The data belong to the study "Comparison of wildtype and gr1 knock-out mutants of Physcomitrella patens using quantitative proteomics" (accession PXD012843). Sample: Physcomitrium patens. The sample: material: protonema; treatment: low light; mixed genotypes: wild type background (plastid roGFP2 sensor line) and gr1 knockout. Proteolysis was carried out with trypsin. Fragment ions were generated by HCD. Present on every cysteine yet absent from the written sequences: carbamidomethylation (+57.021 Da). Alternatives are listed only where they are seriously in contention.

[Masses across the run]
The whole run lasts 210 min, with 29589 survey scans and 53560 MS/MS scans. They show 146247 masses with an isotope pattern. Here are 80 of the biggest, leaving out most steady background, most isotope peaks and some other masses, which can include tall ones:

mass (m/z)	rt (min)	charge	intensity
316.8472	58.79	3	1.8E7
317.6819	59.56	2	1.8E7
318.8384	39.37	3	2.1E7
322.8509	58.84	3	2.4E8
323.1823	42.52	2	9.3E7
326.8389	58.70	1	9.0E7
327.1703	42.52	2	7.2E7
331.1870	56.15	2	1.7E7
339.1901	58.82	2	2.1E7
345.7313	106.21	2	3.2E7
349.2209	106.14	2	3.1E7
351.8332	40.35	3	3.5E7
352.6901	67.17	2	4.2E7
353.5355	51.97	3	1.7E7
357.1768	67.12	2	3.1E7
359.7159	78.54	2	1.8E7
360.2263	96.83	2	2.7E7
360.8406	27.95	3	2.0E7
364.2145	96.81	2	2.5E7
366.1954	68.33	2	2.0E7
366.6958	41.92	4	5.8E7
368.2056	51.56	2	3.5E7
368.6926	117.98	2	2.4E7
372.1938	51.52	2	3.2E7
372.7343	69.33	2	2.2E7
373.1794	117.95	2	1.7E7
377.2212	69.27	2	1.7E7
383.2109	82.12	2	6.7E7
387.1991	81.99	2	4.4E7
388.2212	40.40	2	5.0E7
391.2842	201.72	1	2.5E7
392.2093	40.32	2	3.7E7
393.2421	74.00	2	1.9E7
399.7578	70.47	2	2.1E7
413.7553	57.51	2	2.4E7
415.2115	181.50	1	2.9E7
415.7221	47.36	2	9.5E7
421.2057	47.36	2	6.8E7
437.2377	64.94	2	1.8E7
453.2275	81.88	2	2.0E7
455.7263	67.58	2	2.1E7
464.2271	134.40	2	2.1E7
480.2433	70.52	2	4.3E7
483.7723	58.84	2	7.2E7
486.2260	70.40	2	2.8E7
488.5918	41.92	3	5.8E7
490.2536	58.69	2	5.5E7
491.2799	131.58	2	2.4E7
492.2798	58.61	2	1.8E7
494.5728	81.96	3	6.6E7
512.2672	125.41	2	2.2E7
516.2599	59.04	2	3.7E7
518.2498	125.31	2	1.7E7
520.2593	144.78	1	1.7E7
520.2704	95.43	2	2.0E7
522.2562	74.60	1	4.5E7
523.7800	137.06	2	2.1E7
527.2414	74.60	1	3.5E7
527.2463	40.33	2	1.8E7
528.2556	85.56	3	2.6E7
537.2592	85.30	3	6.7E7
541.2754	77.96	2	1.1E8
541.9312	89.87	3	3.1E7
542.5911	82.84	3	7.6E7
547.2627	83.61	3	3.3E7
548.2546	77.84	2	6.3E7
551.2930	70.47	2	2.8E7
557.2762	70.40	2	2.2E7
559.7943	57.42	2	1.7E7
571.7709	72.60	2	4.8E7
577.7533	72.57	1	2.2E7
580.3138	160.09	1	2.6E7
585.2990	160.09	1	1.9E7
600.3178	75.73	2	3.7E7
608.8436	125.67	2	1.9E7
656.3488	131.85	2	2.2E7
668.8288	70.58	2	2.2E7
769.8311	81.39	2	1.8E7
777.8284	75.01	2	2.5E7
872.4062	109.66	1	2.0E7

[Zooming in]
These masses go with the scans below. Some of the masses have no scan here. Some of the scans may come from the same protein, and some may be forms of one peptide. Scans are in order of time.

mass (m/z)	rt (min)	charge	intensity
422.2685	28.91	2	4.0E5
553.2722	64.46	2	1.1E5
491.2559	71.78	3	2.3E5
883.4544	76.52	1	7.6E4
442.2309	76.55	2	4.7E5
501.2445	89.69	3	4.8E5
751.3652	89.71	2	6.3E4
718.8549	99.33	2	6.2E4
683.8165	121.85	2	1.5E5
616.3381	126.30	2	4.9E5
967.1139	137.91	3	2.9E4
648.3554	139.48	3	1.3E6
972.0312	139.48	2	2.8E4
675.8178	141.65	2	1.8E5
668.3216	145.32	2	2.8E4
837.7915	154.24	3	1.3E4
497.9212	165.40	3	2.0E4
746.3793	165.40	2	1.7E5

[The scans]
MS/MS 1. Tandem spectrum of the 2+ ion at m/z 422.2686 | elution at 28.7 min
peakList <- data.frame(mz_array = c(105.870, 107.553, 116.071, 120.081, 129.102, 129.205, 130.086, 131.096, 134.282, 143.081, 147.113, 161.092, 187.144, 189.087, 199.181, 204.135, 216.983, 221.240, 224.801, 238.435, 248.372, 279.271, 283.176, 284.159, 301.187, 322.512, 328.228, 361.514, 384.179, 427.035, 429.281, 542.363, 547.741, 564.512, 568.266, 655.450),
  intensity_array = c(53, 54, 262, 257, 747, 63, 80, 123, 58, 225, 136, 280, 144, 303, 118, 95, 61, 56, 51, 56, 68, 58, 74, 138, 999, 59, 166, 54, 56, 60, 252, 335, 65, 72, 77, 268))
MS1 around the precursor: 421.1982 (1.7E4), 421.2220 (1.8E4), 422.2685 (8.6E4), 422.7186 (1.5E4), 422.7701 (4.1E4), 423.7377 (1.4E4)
Top hit: STIIKPGK (99%)
Source protein: Uncharacterized protein (LOC112273588, A9TJ15)
Fragment matches: y1-18 129.102; y1-17 130.086; y1 147.113; a2 161.092; b2 189.087; y2 204.135; y3-18 283.176; b3-18 284.159; y3 301.187; y6^2 328.228; y4 429.281; y5 542.363; y6 655.450

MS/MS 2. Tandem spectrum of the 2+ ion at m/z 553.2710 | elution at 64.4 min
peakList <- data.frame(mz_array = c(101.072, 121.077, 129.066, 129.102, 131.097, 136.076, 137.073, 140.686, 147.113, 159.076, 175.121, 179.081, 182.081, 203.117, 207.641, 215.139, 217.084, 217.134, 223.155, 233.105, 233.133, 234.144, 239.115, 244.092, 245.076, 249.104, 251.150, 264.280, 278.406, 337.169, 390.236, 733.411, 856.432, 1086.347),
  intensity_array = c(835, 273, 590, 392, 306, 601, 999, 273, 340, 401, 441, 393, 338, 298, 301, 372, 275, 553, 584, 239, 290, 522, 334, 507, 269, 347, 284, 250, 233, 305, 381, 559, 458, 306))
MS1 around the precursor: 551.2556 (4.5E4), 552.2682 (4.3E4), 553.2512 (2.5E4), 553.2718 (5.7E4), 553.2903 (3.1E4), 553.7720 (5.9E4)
Top hit: GADETLEGVSK (99%)
Source protein: tRNA (guanine(9)-N(1))-methyltransferase (LOC112288890, A0A7I4BU38)
Fragment matches: a2 101.072; b2 129.066; y1-18 129.102; y1 147.113; y2 234.144; b3 244.092; y4 390.236; y7 733.411

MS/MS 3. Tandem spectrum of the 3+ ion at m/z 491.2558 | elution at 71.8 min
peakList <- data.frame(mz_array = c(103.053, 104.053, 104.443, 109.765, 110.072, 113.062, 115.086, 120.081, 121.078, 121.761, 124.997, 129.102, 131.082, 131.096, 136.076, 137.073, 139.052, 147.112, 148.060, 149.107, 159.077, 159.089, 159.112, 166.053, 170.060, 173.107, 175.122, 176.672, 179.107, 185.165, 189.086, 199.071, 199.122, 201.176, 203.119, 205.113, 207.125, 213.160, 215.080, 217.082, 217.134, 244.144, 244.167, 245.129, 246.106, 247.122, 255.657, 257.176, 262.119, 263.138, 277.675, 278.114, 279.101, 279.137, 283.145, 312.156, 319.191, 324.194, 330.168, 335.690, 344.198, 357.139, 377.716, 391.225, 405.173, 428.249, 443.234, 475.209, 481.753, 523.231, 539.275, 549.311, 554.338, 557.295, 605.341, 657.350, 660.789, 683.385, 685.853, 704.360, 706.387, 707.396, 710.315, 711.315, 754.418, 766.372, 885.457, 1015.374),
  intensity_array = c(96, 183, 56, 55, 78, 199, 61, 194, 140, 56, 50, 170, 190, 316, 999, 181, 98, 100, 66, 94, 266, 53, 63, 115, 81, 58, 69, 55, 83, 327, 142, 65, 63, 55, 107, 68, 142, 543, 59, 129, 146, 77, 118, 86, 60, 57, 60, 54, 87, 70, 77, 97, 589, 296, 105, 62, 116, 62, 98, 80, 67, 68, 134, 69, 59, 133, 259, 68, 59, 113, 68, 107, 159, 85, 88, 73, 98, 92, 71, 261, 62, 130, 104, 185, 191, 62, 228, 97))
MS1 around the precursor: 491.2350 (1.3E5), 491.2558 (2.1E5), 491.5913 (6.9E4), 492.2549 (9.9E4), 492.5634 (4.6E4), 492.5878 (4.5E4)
Top hit: TGSEIVMAEGPKPR (99%)
Source protein: SRP54-type proteins GTP-binding domain-containing protein (LOC112294564, A0A2K1J3Y4)
Fragment matches: imm M 104.053; a2 131.082; b2 159.077; y1 175.122; b3 246.106; y5^2 277.675; b4-18 357.139; y7^2 377.716; y8^2 443.234; y10^2 549.311; y5 554.338; y12^2 657.350; y6 683.385; y13^2 685.853; y7 754.418; y8 885.457

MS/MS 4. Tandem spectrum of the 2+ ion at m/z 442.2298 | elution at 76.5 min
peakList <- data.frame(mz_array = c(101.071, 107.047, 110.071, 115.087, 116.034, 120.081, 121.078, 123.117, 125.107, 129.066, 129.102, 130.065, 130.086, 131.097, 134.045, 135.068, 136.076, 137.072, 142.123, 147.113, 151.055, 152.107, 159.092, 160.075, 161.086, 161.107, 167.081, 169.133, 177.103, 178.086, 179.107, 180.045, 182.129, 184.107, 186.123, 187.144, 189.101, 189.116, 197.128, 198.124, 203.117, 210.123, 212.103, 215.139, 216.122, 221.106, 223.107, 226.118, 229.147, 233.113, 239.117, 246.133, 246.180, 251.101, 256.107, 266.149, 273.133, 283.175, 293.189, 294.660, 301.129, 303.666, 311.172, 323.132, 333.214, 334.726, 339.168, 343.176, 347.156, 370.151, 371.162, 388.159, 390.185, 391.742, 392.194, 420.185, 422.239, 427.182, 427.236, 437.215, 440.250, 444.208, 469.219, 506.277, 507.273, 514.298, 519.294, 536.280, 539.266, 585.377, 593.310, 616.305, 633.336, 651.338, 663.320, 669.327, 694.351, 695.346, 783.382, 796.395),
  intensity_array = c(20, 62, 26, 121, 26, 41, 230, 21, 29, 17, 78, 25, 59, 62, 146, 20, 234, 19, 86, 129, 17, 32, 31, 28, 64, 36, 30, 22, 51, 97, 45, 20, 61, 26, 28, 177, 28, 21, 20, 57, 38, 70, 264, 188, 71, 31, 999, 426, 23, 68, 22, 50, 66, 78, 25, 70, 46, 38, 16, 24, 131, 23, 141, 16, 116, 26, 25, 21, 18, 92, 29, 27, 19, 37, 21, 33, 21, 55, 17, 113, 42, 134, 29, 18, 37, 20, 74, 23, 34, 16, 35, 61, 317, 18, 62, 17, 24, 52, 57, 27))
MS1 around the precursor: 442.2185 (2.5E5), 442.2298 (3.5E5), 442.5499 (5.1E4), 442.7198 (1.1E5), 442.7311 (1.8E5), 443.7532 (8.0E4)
Top hit: LTPQPNVD (99%)
Source protein: Peroxiredoxin (PHYPA_025399, A9S0X9)
Fragment matches: imm Q 101.071; y1-18 116.034; y1 134.045; a2 187.144; b2-18 197.128; b2 215.139; y2 233.113; y3 347.156; b4-18 422.239; y4-17 427.182; b4 440.250; y4 444.208; b5-18 519.294; b6-18 633.336

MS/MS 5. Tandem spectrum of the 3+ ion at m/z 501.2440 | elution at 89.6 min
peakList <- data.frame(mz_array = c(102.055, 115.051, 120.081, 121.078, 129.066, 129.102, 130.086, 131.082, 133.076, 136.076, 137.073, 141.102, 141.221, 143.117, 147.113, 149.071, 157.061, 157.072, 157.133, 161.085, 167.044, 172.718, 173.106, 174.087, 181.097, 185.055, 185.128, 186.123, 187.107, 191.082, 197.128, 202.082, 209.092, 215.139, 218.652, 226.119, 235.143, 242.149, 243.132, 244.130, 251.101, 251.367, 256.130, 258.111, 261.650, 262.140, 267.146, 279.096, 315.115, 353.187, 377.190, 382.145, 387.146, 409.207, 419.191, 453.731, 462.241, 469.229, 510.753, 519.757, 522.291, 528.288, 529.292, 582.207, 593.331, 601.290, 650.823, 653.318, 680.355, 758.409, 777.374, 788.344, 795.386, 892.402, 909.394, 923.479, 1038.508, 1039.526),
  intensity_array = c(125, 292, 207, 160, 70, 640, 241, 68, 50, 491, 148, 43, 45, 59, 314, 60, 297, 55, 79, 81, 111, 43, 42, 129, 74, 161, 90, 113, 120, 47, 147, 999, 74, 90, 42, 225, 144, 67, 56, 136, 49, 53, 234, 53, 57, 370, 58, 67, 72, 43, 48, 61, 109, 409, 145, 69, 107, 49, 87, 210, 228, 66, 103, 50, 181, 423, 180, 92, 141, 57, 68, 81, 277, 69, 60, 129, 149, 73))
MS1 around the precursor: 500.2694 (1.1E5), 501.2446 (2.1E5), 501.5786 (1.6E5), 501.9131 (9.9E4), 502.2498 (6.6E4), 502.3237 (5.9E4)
Top hit: SNVYDKDSALFDK (99%)
Source protein: Carbonic anhydrase (LOC112286940, A0A7I4BP56)
Fragment matches: imm F 120.081; y1-18 129.102; y1-17 130.086; imm Y 136.076; y1 147.113; AL-28 internal 157.133; a2 174.087; b2-17 185.055; AL internal 185.128; b2 202.082; y2-18 244.130; YD-28 internal 251.101; y4^2 261.650; y2 262.140; YD internal 279.096; y3 409.207; y8-17^2 453.731; y8^2 462.241; y9-18^2 510.753; y9^2 519.757; y4 522.291; y5 593.331; y10^2 601.290; y11^2 650.823; y6 680.355; y7-18 777.374; y7 795.386; b8 909.394; y8 923.479; y9 1038.508

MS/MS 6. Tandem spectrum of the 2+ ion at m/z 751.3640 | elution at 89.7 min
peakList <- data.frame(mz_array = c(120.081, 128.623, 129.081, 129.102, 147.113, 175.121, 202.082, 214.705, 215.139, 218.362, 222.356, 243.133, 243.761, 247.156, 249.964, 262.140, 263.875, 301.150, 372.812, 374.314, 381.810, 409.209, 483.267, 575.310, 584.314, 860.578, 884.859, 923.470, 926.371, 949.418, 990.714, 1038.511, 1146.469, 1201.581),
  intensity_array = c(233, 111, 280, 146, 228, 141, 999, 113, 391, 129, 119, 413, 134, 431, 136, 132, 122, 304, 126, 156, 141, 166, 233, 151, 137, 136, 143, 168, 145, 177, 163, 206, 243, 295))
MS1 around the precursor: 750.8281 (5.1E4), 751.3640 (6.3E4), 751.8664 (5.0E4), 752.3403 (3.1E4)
The same neutral mass as scan 5, in a different charge state and at about the same time. Recurring here: that scan's b2, y1, y2, y3 and y9.
Top hit: SNVYDKDSALFDK (99%)
Source protein: Carbonic anhydrase (LOC112286940, A0A7I4BP56)
Fragment matches: imm F 120.081; y1-18 129.102; y1 147.113; b2 202.082; y2 262.140; b3 301.150; y3 409.209; y9 1038.511; y10 1201.581

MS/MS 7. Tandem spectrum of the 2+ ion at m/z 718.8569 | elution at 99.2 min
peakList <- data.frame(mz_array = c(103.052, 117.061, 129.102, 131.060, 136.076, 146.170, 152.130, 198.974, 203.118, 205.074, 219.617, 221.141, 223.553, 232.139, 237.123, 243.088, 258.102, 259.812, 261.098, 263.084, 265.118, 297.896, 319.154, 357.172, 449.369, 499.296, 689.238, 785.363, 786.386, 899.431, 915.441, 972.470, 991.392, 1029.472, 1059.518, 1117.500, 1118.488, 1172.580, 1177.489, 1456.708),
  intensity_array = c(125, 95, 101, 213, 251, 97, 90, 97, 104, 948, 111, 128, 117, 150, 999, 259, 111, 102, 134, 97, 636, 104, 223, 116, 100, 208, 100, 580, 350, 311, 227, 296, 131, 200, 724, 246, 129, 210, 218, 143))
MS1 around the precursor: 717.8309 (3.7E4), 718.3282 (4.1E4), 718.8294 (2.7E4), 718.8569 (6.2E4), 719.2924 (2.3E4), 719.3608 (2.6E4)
Top hit: TYLSGESAEGPIGR (90%)
Source protein: Carbonic anhydrase (LOC112286940, A0A7I4BP56)
Fragment matches: imm Y 136.076; y2 232.139; a2 237.123; b2 265.118; y5 499.296; y9 915.441; y10 972.470; y11 1059.518; y12 1172.580

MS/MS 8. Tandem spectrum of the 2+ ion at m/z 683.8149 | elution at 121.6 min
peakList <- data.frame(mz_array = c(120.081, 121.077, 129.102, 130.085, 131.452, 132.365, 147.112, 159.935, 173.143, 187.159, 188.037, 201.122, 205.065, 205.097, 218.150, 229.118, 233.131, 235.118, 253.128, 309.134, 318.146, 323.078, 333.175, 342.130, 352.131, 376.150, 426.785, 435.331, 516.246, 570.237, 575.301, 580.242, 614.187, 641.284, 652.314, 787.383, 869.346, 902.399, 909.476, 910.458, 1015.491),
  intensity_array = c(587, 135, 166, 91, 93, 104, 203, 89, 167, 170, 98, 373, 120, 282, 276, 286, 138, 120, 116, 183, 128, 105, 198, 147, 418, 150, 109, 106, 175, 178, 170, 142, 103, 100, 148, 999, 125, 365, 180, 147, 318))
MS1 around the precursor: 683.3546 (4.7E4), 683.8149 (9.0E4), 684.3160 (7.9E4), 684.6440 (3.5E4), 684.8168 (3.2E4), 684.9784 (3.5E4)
Top hit: FGM[Oxidation]LDPDEIDAK (99%)
Source protein: Peroxiredoxin (PHYPA_025399, A9S0X9)
Fragment matches: imm F 120.081; y1-18 129.102; y1-17 130.085; y1 147.112; y2-17 201.122; GM[Oxidation] internal 205.065; b2 205.097; y2 218.150; LD internal 229.118; GM[Oxidation]L internal 318.146; y3 333.175; PDE internal 342.130; b3 352.131; M[Oxidation]LD internal 376.150; b5-64 516.246; PDEID internal 570.237; y5 575.301; b5 580.242; y7 787.383; y9 1015.491

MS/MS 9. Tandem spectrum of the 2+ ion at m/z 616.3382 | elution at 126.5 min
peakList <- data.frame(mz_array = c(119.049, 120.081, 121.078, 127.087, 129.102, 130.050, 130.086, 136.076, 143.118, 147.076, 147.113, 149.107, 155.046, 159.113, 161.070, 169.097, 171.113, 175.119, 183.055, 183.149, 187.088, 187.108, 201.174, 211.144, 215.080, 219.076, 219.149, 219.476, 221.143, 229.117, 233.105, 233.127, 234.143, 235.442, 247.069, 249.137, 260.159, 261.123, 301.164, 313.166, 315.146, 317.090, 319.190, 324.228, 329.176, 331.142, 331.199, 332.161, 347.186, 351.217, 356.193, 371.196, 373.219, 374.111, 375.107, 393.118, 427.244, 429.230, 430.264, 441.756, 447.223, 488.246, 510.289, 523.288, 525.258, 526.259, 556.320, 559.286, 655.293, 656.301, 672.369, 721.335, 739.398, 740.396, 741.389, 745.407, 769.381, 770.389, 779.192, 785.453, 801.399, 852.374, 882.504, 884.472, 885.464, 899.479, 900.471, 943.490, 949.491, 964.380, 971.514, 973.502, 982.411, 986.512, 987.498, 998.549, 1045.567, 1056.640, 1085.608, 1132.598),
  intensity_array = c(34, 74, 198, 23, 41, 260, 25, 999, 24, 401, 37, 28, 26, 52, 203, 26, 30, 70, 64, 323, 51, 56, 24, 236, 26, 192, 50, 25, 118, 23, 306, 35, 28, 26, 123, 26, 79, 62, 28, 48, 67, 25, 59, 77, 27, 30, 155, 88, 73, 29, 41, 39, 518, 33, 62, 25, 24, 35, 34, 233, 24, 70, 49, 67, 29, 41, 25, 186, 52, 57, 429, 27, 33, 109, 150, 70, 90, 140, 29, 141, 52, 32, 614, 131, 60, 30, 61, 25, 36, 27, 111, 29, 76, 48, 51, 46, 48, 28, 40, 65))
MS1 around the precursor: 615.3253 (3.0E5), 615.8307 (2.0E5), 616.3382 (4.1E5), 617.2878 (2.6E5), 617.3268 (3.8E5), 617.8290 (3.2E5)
Top hit: VSYPILADPTR (99%)
Source protein: Peroxiredoxin (PHYPA_025399, A9S0X9)
Fragment matches: imm Y 136.076; a2 159.113; b2-18 169.097; y1 175.119; b2 187.108; PIL internal 324.228; b3-18 332.161; y3-17 356.193; y3 373.219; y8^2 441.756; b4 447.223; y4 488.246; PILAD internal 510.289; y9^2 523.288; y5 559.286; y6 672.369; y7 785.453; y8 882.504; y9 1045.567; y10 1132.598

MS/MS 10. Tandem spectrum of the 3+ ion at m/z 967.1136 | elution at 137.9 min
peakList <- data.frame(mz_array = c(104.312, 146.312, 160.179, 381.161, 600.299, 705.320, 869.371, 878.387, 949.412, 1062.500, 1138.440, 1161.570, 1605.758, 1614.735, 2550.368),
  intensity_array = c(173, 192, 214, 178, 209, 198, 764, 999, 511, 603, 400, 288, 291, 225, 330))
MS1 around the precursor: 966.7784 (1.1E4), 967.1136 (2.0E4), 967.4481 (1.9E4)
Top hit: SPSTEGVDDYSPSTSNLVIAGEGASDASGK with an M+1 precursor (60%) / something unlisted (40%)
Source protein: NAD(P)-binding domain-containing protein (LOC112284269, A0A2K1L8C3), if the peptide is right
Fragment matches: PSTSNL internal 600.299; y10 878.387; y11 949.412; y12 1062.500; b11 1138.440; y13 1161.570

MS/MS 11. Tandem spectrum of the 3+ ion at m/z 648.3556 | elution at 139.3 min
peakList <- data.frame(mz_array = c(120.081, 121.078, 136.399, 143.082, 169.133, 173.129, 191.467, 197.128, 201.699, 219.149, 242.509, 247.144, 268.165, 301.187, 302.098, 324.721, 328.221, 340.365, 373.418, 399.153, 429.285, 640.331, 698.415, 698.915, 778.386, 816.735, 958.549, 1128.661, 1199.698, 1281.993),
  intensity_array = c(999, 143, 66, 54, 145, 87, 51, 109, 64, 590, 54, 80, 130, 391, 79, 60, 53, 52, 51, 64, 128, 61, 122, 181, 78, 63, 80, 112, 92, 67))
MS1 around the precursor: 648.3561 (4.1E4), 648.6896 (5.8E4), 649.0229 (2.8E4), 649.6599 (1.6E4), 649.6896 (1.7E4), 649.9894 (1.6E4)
Top hit: FVDDAPVAGLDSTIIKPGK (90%)
Source protein: Uncharacterized protein (LOC112273588, A9TJ15)
Fragment matches: imm F 120.081; PV-28 internal 169.133; PV internal 197.128; a2 219.149; b2 247.144; APV internal 268.165; y3 301.187; DDA internal 302.098; TII internal 328.221; DDAP internal 399.153; y4 429.285; y14^2 698.415; y14^2 13C 698.915; y9 958.549; y11 1128.661; y12 1199.698

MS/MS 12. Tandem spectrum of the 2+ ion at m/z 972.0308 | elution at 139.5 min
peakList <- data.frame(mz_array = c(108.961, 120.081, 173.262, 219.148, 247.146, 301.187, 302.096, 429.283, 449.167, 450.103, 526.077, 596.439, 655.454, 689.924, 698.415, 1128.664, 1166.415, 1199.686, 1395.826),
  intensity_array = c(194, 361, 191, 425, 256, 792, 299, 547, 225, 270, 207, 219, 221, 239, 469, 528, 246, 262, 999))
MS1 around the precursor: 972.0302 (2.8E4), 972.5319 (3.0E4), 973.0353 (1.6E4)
Same neutral mass as scan 11, in a different charge state and at about the same time. Recurring here: scan 11's b2, y3, y4, y11, y12 and y14^2.
Top hit: FVDDAPVAGLDSTIIKPGK (90%)
Source protein: Uncharacterized protein (LOC112273588, A9TJ15)
Fragment matches: imm F 120.081; a2 219.148; b2 247.146; y3 301.187; DDA internal 302.096; y4 429.283; y6 655.454; y14^2 698.415; y11 1128.664; y12 1199.686; y14 1395.826

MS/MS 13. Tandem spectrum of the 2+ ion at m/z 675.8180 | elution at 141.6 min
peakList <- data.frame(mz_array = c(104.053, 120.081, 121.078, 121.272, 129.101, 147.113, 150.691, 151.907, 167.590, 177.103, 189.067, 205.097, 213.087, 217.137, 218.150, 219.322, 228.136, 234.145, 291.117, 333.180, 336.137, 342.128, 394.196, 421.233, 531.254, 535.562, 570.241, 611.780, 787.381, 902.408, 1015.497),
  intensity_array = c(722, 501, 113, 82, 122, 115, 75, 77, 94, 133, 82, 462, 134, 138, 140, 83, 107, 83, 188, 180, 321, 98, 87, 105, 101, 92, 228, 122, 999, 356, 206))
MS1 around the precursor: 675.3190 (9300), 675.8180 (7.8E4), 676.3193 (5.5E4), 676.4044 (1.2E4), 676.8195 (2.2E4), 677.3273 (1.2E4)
Relative to scan 8, the neutral mass is about 15.99 Da lighter. The peaks in common include scan 8's b2, y1, y2, y3, y7 and y9. Shifted by that mass: scan 8's b3 to 336.137.
Top hit: FGMLDPDEIDAK (99%)
Source protein: Peroxiredoxin (PHYPA_025399, A9S0X9)
Fragment matches: imm M 104.053; imm F 120.081; y1-18 129.101; y1 147.113; a2 177.103; GM internal 189.067; b2 205.097; DP internal 213.087; y2 218.150; y3 333.180; b3 336.137; PDE internal 342.128; y7^2 394.196; PDEID internal 570.241; y7 787.381; y8 902.408; y9 1015.497

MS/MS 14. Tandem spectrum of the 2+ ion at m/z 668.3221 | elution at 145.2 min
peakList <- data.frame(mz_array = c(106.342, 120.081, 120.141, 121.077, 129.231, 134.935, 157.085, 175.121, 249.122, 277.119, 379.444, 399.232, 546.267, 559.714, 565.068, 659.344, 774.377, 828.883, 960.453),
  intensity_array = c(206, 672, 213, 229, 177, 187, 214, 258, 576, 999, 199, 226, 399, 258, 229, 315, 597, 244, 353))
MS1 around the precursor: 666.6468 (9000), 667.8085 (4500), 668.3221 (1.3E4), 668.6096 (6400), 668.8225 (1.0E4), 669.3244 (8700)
Top hit: FEVWDLGGQER (99%)
Source protein: Uncharacterized protein (LOC112279306, A9RBU4)
Fragment matches: imm F 120.081; y1 175.121; a2 249.122; b2 277.119; y5 546.267; y6 659.344; y7 774.377; y8 960.453

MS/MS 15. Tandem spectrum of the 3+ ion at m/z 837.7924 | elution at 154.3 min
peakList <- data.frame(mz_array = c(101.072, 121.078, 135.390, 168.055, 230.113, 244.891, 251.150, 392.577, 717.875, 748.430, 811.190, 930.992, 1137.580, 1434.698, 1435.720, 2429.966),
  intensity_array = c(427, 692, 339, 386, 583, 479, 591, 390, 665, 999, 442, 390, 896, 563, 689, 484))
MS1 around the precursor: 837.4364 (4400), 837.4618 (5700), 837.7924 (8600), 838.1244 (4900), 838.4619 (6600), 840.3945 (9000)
Top hit: LHLGEVVVTQPTVGSNVEELVYK with an M+1 precursor (60%) / something unlisted (40%)
Source protein: Uncharacterized protein (LOC112279306, A9RBU4), if the peptide is right
Fragment matches: imm Q 101.072; b2 251.150; y13^2 717.875; b7 748.430; y10 1137.580

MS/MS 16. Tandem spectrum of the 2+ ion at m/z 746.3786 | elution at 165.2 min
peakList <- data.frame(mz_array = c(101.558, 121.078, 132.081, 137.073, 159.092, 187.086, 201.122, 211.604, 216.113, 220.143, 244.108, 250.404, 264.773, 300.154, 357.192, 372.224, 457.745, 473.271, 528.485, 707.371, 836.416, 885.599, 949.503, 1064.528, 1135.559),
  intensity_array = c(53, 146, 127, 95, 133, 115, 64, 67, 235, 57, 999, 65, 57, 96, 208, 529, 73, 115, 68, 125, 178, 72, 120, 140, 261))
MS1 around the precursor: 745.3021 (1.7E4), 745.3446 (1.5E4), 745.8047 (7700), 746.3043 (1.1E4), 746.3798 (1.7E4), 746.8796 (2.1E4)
Top hit: GWIADIESFTPGAK (99%)
Source protein: Peroxiredoxin (PHYPA_025399, A9S0X9)
Fragment matches: imm W 159.092; y2-17 201.122; a2 216.113; b2 244.108; IAD internal 300.154; b3 357.192; y4 372.224; y5 473.271; y7 707.371; y8 836.416; y9 949.503; y10 1064.528; y11 1135.559

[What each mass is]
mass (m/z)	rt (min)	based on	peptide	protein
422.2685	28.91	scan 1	STIIKPGK	Uncharacterized protein (A9TJ15)
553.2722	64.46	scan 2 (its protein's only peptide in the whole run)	GADETLEGVSK	tRNA (guanine(9)-N(1))-methyltransferase (A0A7I4BU38) (rests on one peptide)
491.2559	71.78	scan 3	TGSEIVMAEGPKPR	SRP54-type proteins GTP-binding domain-containing protein (A0A2K1J3Y4)
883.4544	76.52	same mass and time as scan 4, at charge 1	LTPQPNVD	Peroxiredoxin (A9S0X9)
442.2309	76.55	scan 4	LTPQPNVD	Peroxiredoxin (A9S0X9)
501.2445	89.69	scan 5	SNVYDKDSALFDK	Carbonic anhydrase (A0A7I4BP56)
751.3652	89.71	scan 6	SNVYDKDSALFDK	Carbonic anhydrase (A0A7I4BP56)
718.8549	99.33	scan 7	TYLSGESAEGPIGR	Carbonic anhydrase (A0A7I4BP56)
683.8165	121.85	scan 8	FGM[Oxidation]LDPDEIDAK	Peroxiredoxin (A9S0X9)
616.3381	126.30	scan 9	VSYPILADPTR	Peroxiredoxin (A9S0X9)
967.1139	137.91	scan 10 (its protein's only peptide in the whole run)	SPSTEGVDDYSPSTSNLVIAGEGASDASGK with an M+1 precursor (uncertain)	NAD(P)-binding domain-containing protein (A0A2K1L8C3), if the peptide is right (rests on one peptide)
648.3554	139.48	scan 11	FVDDAPVAGLDSTIIKPGK	Uncharacterized protein (A9TJ15)
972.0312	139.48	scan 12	FVDDAPVAGLDSTIIKPGK	Uncharacterized protein (A9TJ15)
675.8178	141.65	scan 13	FGMLDPDEIDAK	Peroxiredoxin (A9S0X9)
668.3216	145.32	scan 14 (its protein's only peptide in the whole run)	FEVWDLGGQER	Uncharacterized protein (A9RBU4) (rests on one peptide)
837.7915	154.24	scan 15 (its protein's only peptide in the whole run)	LHLGEVVVTQPTVGSNVEELVYK with an M+1 precursor (uncertain)	Uncharacterized protein (A9RBU4), if the peptide is right (rests on one peptide)
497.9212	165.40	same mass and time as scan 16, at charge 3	GWIADIESFTPGAK	Peroxiredoxin (A9S0X9)
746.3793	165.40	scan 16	GWIADIESFTPGAK	Peroxiredoxin (A9S0X9)

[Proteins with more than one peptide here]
- Scans 1, 11 and 12: 2 peptides of Uncharacterized protein (LOC112273588, A9TJ15). These scans cover residues 168-186 of its 279 residues.
- Scans 4, 8, 9, 13 and 16: 4 peptides of Peroxiredoxin (PHYPA_025399, A9S0X9). These scans cover residues 79-103, 109-120 and 215-222 of its 222 residues.
- Scans 5, 6 and 7: 2 peptides of Carbonic anhydrase (LOC112286940, A0A7I4BP56). These scans cover residues 79-92 and 102-114 of its 297 residues.